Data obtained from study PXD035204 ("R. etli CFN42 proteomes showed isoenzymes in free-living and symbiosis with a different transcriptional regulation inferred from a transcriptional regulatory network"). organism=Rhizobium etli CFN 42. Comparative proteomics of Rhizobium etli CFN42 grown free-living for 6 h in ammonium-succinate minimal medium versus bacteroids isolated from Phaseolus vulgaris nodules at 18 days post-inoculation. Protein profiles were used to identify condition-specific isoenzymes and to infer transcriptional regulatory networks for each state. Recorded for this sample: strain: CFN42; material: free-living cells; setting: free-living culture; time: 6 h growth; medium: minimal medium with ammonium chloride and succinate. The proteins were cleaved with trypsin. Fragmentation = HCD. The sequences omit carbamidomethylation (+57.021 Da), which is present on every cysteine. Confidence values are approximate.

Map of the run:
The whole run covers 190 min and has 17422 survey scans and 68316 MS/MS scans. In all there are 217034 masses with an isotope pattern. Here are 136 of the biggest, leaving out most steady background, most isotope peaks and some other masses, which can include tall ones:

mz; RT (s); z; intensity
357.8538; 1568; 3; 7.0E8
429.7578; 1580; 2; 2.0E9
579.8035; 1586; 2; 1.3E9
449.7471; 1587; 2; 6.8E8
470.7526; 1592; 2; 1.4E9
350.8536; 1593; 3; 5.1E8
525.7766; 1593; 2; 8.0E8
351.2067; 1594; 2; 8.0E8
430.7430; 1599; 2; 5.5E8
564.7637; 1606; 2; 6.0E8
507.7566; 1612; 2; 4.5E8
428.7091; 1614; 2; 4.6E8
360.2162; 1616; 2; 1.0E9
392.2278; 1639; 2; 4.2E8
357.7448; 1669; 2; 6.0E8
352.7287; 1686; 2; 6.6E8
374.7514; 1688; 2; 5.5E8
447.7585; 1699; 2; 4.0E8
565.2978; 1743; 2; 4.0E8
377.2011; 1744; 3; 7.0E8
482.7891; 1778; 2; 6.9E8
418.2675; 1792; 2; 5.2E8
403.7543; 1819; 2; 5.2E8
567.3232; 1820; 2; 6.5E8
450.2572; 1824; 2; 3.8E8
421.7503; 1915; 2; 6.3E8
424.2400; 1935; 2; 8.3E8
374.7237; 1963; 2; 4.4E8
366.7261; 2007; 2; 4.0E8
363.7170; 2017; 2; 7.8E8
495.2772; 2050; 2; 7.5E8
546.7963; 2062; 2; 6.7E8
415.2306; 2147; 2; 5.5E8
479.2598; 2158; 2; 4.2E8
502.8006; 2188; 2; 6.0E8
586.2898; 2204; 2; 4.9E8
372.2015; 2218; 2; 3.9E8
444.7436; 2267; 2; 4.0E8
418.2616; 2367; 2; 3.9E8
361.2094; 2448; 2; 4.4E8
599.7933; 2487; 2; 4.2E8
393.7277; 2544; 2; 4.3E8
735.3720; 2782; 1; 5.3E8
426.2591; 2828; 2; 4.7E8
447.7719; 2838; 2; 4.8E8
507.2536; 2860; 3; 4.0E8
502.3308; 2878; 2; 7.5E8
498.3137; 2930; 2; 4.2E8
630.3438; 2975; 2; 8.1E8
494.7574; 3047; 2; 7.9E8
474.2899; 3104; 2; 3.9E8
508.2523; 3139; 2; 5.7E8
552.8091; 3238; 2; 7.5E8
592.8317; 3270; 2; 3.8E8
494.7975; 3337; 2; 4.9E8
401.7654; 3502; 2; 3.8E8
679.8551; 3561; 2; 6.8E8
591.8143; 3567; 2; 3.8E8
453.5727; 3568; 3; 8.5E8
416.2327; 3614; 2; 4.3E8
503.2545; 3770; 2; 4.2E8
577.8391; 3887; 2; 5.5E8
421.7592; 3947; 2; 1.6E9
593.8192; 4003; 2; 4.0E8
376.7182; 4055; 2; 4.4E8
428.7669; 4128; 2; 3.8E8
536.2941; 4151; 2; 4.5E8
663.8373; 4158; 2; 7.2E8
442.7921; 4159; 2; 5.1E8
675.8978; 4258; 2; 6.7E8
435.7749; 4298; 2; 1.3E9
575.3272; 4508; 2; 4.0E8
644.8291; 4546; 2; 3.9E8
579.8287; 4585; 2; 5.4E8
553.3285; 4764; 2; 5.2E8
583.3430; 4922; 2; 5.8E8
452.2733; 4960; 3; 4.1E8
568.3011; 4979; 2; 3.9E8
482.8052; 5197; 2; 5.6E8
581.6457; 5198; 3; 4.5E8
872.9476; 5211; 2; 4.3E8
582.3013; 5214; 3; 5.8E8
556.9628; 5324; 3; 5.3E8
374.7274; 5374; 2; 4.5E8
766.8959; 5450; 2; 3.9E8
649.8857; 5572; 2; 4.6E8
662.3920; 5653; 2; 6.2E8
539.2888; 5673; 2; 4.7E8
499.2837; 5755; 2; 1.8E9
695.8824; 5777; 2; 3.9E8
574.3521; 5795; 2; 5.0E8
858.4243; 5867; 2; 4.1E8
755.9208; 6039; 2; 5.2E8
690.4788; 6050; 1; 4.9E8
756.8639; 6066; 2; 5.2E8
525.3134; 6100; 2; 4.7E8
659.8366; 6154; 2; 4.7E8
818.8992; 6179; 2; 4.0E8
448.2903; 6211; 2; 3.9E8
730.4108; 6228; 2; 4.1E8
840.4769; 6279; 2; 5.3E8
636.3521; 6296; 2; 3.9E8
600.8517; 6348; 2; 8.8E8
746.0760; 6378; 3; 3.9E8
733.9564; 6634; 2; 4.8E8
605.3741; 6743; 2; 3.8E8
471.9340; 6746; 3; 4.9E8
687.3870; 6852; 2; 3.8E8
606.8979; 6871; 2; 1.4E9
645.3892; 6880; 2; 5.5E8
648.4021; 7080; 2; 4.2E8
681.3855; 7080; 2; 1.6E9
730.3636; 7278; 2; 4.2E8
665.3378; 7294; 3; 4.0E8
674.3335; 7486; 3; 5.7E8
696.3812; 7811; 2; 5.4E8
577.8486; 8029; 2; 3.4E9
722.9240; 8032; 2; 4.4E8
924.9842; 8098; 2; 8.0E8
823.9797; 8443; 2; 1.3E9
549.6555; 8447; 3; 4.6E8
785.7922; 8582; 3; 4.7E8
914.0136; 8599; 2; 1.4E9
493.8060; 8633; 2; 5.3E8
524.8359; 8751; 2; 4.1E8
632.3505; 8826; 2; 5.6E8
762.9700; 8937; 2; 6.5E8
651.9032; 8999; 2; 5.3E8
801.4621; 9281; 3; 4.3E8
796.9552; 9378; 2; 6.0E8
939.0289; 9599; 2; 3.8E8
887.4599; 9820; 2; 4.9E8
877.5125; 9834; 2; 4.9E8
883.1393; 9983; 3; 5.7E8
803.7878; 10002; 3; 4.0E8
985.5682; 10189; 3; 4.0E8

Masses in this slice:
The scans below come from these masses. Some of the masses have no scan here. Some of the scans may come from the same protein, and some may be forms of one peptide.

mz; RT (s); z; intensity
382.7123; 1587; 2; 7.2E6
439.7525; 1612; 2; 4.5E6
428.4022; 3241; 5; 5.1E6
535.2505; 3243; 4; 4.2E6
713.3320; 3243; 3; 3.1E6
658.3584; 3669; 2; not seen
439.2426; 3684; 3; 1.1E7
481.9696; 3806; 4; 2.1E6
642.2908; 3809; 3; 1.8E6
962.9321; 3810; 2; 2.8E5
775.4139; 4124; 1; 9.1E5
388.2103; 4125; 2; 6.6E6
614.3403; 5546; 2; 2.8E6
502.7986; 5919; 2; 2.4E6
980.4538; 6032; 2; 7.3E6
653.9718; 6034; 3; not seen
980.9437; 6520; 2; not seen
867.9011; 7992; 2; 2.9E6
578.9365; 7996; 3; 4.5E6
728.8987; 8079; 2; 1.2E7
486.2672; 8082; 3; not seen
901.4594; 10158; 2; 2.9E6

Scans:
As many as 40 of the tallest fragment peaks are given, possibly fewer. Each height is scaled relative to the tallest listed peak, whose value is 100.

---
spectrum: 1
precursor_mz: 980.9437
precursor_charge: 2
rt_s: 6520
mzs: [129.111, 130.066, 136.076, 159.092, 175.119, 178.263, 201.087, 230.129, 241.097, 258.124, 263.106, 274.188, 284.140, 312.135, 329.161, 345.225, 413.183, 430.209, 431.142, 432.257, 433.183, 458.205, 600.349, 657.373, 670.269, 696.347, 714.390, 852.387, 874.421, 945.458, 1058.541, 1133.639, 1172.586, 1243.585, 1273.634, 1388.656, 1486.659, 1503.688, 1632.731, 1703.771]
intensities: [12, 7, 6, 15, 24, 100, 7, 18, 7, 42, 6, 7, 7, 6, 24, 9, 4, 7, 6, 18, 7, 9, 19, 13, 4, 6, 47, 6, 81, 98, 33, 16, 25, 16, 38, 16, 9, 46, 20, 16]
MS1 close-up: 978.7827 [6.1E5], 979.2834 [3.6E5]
Annotated peaks:
159.092 Imm-W
175.119 y1
201.087 int. AE
230.129 a2
258.124 b2
274.188 y2
329.161 b3
345.225 y3
430.209 a4
431.142 int. AEN(deam)D
432.257 y4
458.205 b4
600.349 y6
657.373 y7
714.390 y8
852.387 y17++
874.421 y9
945.458 y10
1058.541 y11
1172.586 y12
1273.634 y13
1388.656 y14
1486.659 y15-NH3
1503.688 y15
1632.731 y16
1703.771 y17
Peptide call: WAAEN(deam)DTNLACGGPASAVR
Estimated confidence: very strong, 99%
Source protein: Probable luciferase protein (RHE_PD00319, Q8KIL4)

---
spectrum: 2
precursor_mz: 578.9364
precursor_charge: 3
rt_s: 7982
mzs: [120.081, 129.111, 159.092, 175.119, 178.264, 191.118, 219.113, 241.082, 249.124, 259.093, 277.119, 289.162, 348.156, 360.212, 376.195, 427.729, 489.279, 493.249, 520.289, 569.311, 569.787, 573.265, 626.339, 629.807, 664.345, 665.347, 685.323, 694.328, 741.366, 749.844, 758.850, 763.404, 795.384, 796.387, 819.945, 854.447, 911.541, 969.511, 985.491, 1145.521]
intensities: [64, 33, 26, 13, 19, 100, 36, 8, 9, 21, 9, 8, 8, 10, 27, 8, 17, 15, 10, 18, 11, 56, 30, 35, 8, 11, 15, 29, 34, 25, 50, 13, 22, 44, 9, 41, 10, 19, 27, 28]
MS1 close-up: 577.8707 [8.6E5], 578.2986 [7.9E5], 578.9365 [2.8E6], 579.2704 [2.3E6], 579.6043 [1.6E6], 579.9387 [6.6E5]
Annotated peaks:
120.081 Imm-F
175.119 y1
191.118 a2
219.113 b2
241.082 int. EE-H2O
249.124 int. FE-CO
259.093 int. EE
277.119 int. FE
289.162 y3
348.156 b3
376.195 y4
427.729 y8++
489.279 y5
493.249 y9++
573.265 y10++
626.339 y6
629.807 y11++
685.323 y12-H2O++
694.328 y12++
741.366 y7
749.844 y13-H2O++
758.850 y13++
854.447 y8
985.491 y9
1145.521 y10
Peptide call: AFEEICMLDHLSGGR
Estimated confidence: very strong, 99%
Source protein: Probable luciferase protein (RHE_PD00319, Q8KIL4)

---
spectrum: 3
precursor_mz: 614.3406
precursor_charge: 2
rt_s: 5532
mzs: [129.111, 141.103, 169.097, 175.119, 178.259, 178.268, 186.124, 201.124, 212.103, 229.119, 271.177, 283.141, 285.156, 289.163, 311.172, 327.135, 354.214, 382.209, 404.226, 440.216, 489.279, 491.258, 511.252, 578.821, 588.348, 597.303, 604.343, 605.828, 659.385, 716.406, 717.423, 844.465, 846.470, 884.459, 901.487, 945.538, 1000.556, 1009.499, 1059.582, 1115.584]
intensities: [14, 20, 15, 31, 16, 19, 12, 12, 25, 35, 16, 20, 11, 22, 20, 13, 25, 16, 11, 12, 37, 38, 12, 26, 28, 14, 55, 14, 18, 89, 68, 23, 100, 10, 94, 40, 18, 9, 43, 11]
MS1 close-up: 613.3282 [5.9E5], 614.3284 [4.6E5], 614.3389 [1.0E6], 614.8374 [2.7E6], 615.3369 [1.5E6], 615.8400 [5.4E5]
Annotated peaks:
141.103 a2
169.097 b2
175.119 y1
201.124 int. LS
212.103 int. PN
283.141 b3
311.172 int. PNV
354.214 a4
382.209 b4
404.226 y4
440.216 int. PNVE
491.258 y5
511.252 b5
578.821 y11++
604.343 y6
605.828 precursor-NH3++
717.423 y7
846.470 y8
945.538 y9
1059.582 y10
Peptide call: APNVEILSTAGR
Estimated confidence: very strong, 99%
Source protein: Probable peptide ABC transporter, substrate-binding protein (RHE_PC00130, Q2K1H6)
Likely interfering peptide: LDVGQGAVSIGGR (2+), giving b2 229.119, y3 289.163, y5 489.279, y6 588.348, y7 659.385, y8 716.406, y9 844.465, y10 901.487, y11 1000.556, y12 1115.584

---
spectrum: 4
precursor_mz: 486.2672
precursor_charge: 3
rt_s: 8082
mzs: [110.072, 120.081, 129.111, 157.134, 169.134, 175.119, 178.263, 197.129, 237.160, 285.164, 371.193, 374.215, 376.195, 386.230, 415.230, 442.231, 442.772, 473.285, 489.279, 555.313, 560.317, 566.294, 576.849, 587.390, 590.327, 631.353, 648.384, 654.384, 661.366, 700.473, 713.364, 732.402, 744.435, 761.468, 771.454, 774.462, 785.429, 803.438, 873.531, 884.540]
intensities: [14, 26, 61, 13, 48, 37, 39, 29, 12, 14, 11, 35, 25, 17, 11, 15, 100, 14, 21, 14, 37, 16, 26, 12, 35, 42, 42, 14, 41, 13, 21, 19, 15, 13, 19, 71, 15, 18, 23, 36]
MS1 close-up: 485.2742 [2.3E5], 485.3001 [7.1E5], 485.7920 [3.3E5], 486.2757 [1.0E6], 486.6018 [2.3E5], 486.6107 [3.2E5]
Annotated peaks:
120.081 Imm-F
175.119 y1
374.215 y3
473.285 y4
560.317 y5
566.294 b6
631.353 y6
713.364 b7
744.435 y7
Peptide call: GPSPNLFLASVAQR
Estimated confidence: very strong, 99%
Source protein: Probable luciferase protein (RHE_PD00319, Q8KIL4)
Likely interfering peptide: IADAALVAAATLSNR (3+), giving b4 371.193, y3 376.195, b5 442.231, y4 489.279, b6 555.313, y5 590.327, b7 654.384, y6 661.366, y7 732.402, y8 803.438

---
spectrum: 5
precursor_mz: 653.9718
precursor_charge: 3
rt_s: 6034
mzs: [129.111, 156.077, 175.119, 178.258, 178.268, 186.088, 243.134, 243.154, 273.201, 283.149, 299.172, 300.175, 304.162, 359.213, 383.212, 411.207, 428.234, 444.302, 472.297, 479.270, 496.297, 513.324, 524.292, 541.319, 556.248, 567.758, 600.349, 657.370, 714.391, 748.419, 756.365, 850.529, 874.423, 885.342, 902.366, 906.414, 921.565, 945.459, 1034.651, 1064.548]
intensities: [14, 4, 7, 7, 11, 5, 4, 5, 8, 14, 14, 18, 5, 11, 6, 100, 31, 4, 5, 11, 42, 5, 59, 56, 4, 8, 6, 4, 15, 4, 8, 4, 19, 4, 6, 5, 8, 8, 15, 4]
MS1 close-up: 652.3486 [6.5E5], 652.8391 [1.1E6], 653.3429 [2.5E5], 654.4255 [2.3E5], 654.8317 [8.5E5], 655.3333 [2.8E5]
Compared with scan 1, this peptide measures about 0.98 Da lighter. Recurring here: that scan's y1, y6, y7, y8, y9 and y10.
Annotated peaks:
175.119 y1
600.349 y6
657.370 y7
714.391 y8
874.423 y9
885.342 b8-NH3
902.366 b8
945.459 y10
Peptide call: WAAENDTNLACGGPASAVR
Estimated confidence: strong, 90%
Source protein: Probable luciferase protein (RHE_PD00319, Q8KIL4)

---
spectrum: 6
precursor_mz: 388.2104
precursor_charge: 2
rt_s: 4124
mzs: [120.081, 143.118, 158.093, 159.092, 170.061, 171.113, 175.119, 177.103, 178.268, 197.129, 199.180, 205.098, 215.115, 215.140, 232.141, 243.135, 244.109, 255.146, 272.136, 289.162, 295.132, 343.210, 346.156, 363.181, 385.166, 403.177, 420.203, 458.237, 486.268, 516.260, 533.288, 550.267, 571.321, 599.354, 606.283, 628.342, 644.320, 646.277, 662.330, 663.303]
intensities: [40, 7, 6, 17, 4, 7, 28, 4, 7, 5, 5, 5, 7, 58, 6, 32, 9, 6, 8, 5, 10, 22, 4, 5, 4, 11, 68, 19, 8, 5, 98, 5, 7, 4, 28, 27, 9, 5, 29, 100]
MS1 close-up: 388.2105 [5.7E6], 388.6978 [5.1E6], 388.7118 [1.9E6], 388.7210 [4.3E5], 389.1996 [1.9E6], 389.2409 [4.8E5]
Annotated peaks:
143.118 int. LG-CO
158.093 y1-NH3
171.113 int. LG
175.119 y1
215.115 y2-NH3
215.140 a2
232.141 y2
243.135 b2
346.156 y3-NH3
363.181 y3
403.177 y4-NH3
420.203 y4
516.260 y5-NH3
533.288 y5
644.320 y6-H2O
662.330 y6
Peptide call: LELGMGR
Estimated confidence: very strong, 98%
Source protein: Probable luciferase protein (RHE_PD00319, Q8KIL4)

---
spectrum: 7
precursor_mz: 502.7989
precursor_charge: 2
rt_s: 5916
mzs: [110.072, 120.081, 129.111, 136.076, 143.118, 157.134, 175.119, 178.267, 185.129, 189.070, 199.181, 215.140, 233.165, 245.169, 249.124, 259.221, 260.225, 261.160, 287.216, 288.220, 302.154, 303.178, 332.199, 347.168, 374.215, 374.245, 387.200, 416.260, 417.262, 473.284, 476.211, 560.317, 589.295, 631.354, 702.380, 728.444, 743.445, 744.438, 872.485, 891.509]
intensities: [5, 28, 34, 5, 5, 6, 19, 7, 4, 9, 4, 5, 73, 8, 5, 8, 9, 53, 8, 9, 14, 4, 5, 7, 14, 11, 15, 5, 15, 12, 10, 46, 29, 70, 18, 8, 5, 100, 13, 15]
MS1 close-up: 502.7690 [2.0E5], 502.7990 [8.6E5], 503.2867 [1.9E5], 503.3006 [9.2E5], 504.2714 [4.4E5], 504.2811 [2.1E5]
Relative to scan 4, the neutral mass is about 452.20 Da lighter. Shared peaks include scan 4's y1, y3, y4, y5, y6 and y7. Shifted by that mass: that scan's b7 to 261.160 (b2 here).
Annotated peaks:
120.081 Imm-F
157.134 int. LA-CO
175.119 y1
185.129 int. LA
233.165 a2
261.160 b2
303.178 y2
332.199 int. FLA
374.215 y3
374.245 b3
473.284 y4
560.317 y5
631.354 y6
744.438 y7
891.509 y8
Peptide call: LFLASVAQR
Estimated confidence: very strong, 99%
Source protein: Probable luciferase protein (RHE_PD00319, Q8KIL4)

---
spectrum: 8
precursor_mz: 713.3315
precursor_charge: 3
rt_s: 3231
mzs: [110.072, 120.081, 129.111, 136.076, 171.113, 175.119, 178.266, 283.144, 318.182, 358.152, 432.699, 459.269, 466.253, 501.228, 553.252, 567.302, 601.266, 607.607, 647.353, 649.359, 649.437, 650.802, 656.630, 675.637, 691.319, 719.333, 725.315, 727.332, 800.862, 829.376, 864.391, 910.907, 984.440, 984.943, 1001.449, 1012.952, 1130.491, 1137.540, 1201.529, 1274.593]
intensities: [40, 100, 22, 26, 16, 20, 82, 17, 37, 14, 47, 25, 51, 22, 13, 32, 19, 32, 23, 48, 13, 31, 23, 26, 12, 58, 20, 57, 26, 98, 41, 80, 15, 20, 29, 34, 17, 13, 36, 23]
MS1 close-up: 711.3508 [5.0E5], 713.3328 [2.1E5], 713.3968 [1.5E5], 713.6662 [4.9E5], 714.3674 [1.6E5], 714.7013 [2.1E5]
Annotated peaks:
110.072 Imm-H
120.081 Imm-F
136.076 Imm-Y
171.113 b2
175.119 y1
318.182 b3
358.152 int. GYH
432.699 y7++
466.253 y4
501.228 y8++
567.302 y5
601.266 y10++
607.607 y15+++
650.802 y11++
656.630 y16+++
675.637 y17+++
719.333 y12++
727.332 y6
800.862 y13++
829.376 y14++
864.391 y7
910.907 y15++
984.440 y16++
984.943 y16++ isotope
1001.449 y8
1012.952 y17++
1130.491 y9
1137.540 b10
1201.529 y10
1274.593 b11
Peptide call: LGFYGYHVAEHHCTPHGR
Estimated confidence: very strong, 99%
Source protein: Probable luciferase protein (RHE_PD00319, Q8KIL4)

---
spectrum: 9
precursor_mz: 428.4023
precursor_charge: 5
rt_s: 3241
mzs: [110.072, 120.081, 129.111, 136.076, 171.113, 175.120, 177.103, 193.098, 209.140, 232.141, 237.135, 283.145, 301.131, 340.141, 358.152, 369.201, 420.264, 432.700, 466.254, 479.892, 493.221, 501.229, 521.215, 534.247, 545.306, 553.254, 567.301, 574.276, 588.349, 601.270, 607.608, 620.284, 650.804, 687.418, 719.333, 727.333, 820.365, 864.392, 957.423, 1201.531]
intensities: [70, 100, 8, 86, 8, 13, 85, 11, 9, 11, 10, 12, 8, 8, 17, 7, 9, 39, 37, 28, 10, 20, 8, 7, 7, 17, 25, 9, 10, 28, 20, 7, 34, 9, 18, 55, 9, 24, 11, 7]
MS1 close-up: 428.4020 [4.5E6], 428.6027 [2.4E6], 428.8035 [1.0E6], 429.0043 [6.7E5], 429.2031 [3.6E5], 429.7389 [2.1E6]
Same neutral mass as scan 8, at another charge and at about the same time. The peaks in common include that scan's y7, y7++, y8++, y10, y10++, y11++, y12++ and y15+++.
Annotated peaks:
110.072 Imm-H
120.081 Imm-F
136.076 Imm-Y
171.113 b2
175.120 y1
209.140 int. HV-CO
232.141 y2
237.135 int. HV
301.131 int. YH
358.152 int. GYH
369.201 y3
432.700 y7++
466.254 y4
479.892 y12+++
501.229 y8++
521.215 int. YGYH
534.247 y13+++
553.254 y14+++
567.301 y5
601.270 y10++
607.608 y15+++
650.804 y11++
719.333 y12++
727.333 y6
864.392 y7
1201.531 y10
Peptide call: LGFYGYHVAEHHCTPHGR
Estimated confidence: very strong, 99%
Source protein: Probable luciferase protein (RHE_PD00319, Q8KIL4)

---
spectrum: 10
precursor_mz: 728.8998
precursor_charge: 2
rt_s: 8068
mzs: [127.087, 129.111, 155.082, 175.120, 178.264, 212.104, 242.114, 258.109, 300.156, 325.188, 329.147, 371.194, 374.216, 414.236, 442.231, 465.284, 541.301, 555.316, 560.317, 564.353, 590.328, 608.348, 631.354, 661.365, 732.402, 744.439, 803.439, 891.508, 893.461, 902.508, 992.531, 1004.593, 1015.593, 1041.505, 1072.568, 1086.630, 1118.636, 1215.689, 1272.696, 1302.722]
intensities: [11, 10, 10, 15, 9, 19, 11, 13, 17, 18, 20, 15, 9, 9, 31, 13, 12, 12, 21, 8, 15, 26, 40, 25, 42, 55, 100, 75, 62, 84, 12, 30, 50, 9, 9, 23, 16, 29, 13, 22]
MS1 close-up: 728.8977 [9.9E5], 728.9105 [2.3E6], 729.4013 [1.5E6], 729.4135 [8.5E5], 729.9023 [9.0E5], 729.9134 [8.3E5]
Same neutral mass as scan 4, at another charge and at about the same time. Shared peaks include that scan's y1, y3, y5, y6 and y7.
Annotated peaks:
127.087 a2
155.082 b2
175.120 y1
242.114 b3
325.188 int. PNL
374.216 y3
560.317 y5
608.348 y11++
631.354 y6
744.439 y7
891.508 y8
1004.593 y9
1118.636 y10
1215.689 y11
1302.722 y12
Peptide call: GPSPNLFLASVAQR
Estimated confidence: very strong, 99%
Source protein: Probable luciferase protein (RHE_PD00319, Q8KIL4)
Likely interfering peptide: IADAALVAAATLSNR (2+), giving b3 300.156, b4 371.194, b5 442.231, b6 555.316, y5 590.328, y6 661.365, y7 732.402, y8 803.439, y9 902.508, y10 1015.593, y11 1086.630, y13 1272.696

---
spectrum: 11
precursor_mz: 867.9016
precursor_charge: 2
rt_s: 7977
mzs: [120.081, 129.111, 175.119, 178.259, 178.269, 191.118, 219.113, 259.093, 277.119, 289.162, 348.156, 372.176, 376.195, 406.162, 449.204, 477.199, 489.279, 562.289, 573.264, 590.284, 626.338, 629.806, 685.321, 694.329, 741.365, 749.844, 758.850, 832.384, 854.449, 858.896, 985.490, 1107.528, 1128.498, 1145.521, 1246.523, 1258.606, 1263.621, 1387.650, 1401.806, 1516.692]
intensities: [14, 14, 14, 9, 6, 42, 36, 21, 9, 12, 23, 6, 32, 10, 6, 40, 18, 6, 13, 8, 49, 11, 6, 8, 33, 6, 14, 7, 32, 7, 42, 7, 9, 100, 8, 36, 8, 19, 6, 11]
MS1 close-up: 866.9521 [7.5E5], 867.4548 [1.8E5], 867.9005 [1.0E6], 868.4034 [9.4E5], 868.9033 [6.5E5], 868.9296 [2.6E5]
Same neutral mass as scan 2, at another charge and at about the same time. Shared peaks include that scan's y7, y8, y9, y10, y10++, y11++, y12++ and y13++.
Annotated peaks:
120.081 Imm-F
175.119 y1
191.118 a2
219.113 b2
259.093 int. EE
277.119 int. FE
289.162 y3
348.156 b3
372.176 int. EEI
376.195 y4
406.162 int. FEE
449.204 a4
477.199 b4
489.279 y5
562.289 a5
573.264 y10++
590.284 b5
626.338 y6
629.806 y11++
685.321 y12-H2O++
694.329 y12++
741.365 y7
749.844 y13-H2O++
758.850 y13++
832.384 y14++
854.449 y8
858.896 precursor-H2O++
985.490 y9
1128.498 y10-NH3
1145.521 y10
1246.523 b10
1258.606 y11
1387.650 y12
1516.692 y13
Peptide call: AFEEICMLDHLSGGR
Estimated confidence: very strong, 99%
Source protein: Probable luciferase protein (RHE_PD00319, Q8KIL4)

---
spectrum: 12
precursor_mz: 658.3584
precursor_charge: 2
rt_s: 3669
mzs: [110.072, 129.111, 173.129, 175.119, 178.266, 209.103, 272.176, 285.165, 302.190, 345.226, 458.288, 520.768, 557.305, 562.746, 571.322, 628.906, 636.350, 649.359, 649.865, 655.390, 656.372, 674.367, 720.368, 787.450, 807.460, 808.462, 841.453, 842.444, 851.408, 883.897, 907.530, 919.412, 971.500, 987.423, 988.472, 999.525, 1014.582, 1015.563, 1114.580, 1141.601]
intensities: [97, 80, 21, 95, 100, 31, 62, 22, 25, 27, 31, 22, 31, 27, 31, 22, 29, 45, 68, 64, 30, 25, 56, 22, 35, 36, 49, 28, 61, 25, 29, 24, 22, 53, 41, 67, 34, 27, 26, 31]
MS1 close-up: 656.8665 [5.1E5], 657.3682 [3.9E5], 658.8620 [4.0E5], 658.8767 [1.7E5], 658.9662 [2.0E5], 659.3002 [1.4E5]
Annotated peaks:
175.119 y1
272.176 a2
345.226 y3
571.322 y5
649.359 precursor-H2O++
649.865 precursor-H2O++ isotope
971.500 b8
999.525 y9-NH3
1141.601 b10
Peptide call: WITTSRPEVAR
Estimated confidence: strong, 90%
Source protein: Probable luciferase protein (RHE_PD00319, Q8KIL4)

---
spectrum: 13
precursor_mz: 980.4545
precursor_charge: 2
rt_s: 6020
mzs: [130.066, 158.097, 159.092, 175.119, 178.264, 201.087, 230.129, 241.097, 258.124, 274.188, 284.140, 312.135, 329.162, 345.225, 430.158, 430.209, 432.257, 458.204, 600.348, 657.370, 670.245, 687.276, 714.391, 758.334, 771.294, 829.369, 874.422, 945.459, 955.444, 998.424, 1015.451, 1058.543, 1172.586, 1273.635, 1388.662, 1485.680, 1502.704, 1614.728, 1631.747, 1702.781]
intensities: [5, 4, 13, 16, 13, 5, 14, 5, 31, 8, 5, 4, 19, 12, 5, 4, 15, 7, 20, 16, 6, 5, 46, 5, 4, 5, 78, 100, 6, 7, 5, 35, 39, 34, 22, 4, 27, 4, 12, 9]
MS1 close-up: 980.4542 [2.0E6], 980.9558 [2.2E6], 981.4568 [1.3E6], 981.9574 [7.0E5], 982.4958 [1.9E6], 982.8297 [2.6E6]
Same neutral mass as scan 5, in a different charge state and at about the same time. Recurring here: that scan's y1, y6, y7, y8, y9 and y10.
Annotated peaks:
159.092 Imm-W
175.119 y1
201.087 int. AE
230.129 a2
258.124 b2
274.188 y2
329.162 b3
345.225 y3
430.158 int. AEND
430.209 a4
432.257 y4
458.204 b4
600.348 y6
657.370 y7
670.245 b6-NH3
687.276 b6
714.391 y8
771.294 b7-NH3
874.422 y9
945.459 y10
998.424 b9-NH3
1015.451 b9
1058.543 y11
1172.586 y12
1273.635 y13
1388.662 y14
1485.680 y15-NH3
1502.704 y15
1614.728 y16-NH3
1631.747 y16
1702.781 y17
Peptide call: WAAENDTNLACGGPASAVR
Estimated confidence: very strong, 99%
Source protein: Probable luciferase protein (RHE_PD00319, Q8KIL4)

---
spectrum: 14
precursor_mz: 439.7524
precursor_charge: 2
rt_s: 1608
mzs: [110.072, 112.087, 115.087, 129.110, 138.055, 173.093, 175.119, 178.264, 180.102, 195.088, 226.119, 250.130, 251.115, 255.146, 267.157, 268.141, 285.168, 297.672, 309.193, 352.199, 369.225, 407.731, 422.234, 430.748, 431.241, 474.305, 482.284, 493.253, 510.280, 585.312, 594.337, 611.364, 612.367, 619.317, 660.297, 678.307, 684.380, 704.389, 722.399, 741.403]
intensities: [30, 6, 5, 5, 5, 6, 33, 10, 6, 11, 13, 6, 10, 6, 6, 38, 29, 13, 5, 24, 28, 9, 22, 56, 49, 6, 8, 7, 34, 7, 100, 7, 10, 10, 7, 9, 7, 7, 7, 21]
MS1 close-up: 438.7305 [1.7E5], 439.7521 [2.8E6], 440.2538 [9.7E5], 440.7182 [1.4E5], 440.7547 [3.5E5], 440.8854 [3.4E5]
Annotated peaks:
112.087 Imm-R-NH3
175.119 y1
226.119 int. PQ
255.146 y2-NH3
267.157 b2-H2O
268.141 b2-NH3
285.168 b2
297.672 y5++
352.199 y3-NH3
369.225 y3
430.748 precursor-H2O++
431.241 precursor-NH3++
482.284 a4
493.253 b4-NH3
510.280 b4
594.337 y5
704.389 b6
Peptide call: QRPQPPR
Estimated confidence: moderate, 70%
Source protein: Probable luciferase protein (RHE_PD00319, Q8KIL4), if the peptide is right

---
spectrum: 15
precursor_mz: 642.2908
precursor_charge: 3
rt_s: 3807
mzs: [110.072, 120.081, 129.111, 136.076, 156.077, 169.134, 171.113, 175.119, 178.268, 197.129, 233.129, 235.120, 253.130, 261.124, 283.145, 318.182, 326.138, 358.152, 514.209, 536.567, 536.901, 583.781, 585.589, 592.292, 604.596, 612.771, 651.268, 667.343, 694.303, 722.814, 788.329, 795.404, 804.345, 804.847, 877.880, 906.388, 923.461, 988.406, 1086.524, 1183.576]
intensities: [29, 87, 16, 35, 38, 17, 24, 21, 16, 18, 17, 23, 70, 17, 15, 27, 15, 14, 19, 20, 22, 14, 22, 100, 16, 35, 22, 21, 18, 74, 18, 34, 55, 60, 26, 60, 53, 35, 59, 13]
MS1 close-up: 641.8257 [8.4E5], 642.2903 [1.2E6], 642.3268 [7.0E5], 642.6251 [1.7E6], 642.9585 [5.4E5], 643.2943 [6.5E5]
Compared with scan 8, the neutral mass is about 213.12 Da lighter. Recurring here: scan 8's b2 and b3. Shifted by that mass, divided by the ion's charge: scan 8's y4 to 253.130 (y2 here), y6 to 514.209 (y4 here), y7 to 651.268 (y5 here), y7++ to 326.138 (y5++ here), y8 to 788.329 (y6 here).
Annotated peaks:
110.072 Imm-H
120.081 Imm-F
136.076 Imm-Y
156.077 y1
171.113 b2
235.120 y2-H2O
253.130 y2
318.182 b3
326.138 y5++
358.152 int. GYH
514.209 y4
536.567 y13+++
536.901 y13+++ isotope
585.589 y14+++
604.596 y15+++
612.771 y10++
651.268 y5
694.303 y11++
722.814 y12++
788.329 y6
804.345 y13++
804.847 y13++ isotope
877.880 y14++
906.388 y15++
988.406 y8
Peptide call: LGFYGYHVAEHHCTPH
Estimated confidence: very strong, 99%
Source protein: Probable luciferase protein (RHE_PD00319, Q8KIL4)

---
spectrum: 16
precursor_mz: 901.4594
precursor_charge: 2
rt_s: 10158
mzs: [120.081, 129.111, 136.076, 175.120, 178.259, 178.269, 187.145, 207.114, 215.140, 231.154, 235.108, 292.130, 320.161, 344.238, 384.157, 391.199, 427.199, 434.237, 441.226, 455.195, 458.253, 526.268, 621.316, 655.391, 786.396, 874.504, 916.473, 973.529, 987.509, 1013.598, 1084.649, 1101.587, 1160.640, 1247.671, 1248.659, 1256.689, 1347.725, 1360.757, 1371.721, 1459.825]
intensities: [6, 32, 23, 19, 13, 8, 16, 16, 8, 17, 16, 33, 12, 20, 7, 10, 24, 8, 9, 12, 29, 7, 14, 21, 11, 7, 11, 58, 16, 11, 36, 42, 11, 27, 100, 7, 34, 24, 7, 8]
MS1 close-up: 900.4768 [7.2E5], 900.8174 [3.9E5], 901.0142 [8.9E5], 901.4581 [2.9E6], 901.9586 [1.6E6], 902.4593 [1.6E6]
Annotated peaks:
120.081 Imm-F
136.076 Imm-Y
175.120 y1
207.114 a2
235.108 b2
292.130 b3
320.161 int. GYV
384.157 int. YGY
427.199 a4
441.226 y3-NH3
455.195 b4
458.253 y3
621.316 y4
973.529 y8
1101.587 y9
1248.659 y10
1347.725 y11
Peptide call: AYGYVFQAPALYPWR
Estimated confidence: very strong, 99%
Source protein: Probable nitrate/sulfonate ABC transporter, ATP-binding protein (RHE_CH03294, Q2K528)

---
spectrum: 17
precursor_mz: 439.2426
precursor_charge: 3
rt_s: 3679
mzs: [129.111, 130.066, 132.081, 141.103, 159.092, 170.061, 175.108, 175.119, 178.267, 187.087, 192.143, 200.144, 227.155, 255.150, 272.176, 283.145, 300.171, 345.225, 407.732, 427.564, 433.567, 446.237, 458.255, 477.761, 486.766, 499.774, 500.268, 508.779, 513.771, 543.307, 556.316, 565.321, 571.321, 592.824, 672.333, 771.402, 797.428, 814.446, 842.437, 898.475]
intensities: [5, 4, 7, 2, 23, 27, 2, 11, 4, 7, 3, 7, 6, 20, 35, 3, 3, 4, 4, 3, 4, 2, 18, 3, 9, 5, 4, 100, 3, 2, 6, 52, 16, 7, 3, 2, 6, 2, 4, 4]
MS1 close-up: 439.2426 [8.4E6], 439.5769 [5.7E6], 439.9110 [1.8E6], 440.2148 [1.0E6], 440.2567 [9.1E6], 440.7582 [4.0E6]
The same neutral mass as scan 12, in a different charge state and at about the same time. Shared peaks include that scan's y1, y3 and y5.
Annotated peaks:
159.092 Imm-W
175.119 y1
272.176 a2
300.171 b2
345.225 y3
407.732 y7++
433.567 precursor-NH3+++
446.237 int. TTSR
458.255 y8++
499.774 y9-H2O++
500.268 y9-NH3++
508.779 y9++
556.316 y10-H2O++
565.321 y10++
571.321 y5
797.428 y7-NH3
898.475 y8-NH3
Peptide call: WITTSRPEVAR
Estimated confidence: very strong, 99%
Source protein: Probable luciferase protein (RHE_PD00319, Q8KIL4)

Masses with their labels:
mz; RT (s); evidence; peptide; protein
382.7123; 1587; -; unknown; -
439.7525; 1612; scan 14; QRPQPPR (uncertain); Probable luciferase protein (Q8KIL4), if the peptide is right
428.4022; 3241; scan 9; LGFYGYHVAEHHCTPHGR; Probable luciferase protein (Q8KIL4)
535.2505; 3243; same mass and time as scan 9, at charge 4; LGFYGYHVAEHHCTPHGR; Probable luciferase protein (Q8KIL4)
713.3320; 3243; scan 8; LGFYGYHVAEHHCTPHGR; Probable luciferase protein (Q8KIL4)
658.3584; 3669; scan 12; WITTSRPEVAR; Probable luciferase protein (Q8KIL4)
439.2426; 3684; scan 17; WITTSRPEVAR; Probable luciferase protein (Q8KIL4)
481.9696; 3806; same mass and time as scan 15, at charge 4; LGFYGYHVAEHHCTPH; Probable luciferase protein (Q8KIL4)
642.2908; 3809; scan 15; LGFYGYHVAEHHCTPH; Probable luciferase protein (Q8KIL4)
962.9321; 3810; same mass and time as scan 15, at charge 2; LGFYGYHVAEHHCTPH; Probable luciferase protein (Q8KIL4)
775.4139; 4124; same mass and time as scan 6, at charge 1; LELGMGR; Probable luciferase protein (Q8KIL4)
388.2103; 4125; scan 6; LELGMGR; Probable luciferase protein (Q8KIL4)
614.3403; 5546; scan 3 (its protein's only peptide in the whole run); APNVEILSTAGR; Probable peptide ABC transporter, substrate-binding protein (Q2K1H6) (rests on one peptide)
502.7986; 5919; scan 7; LFLASVAQR; Probable luciferase protein (Q8KIL4)
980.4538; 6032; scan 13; WAAENDTNLACGGPASAVR; Probable luciferase protein (Q8KIL4)
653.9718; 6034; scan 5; WAAENDTNLACGGPASAVR; Probable luciferase protein (Q8KIL4)
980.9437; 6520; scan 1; WAAEN(deam)DTNLACGGPASAVR; Probable luciferase protein (Q8KIL4)
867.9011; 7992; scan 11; AFEEICMLDHLSGGR; Probable luciferase protein (Q8KIL4)
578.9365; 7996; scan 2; AFEEICMLDHLSGGR; Probable luciferase protein (Q8KIL4)
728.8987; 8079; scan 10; GPSPNLFLASVAQR; Probable luciferase protein (Q8KIL4)
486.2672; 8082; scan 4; GPSPNLFLASVAQR; Probable luciferase protein (Q8KIL4)
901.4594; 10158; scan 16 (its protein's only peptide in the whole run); AYGYVFQAPALYPWR; Probable nitrate/sulfonate ABC transporter, ATP-binding protein (Q2K528) (rests on one peptide)

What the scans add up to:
- Scans 1, 2, 4, 5, 6, 7, 8, 9, 10, 11, 12, 13, 15 and 17: 8 peptides of Probable luciferase protein (RHE_PD00319, Q8KIL4). These scans cover residues 41-72, 93-114 and 180-209 of its 341 residues. Scan 14 may belong here too.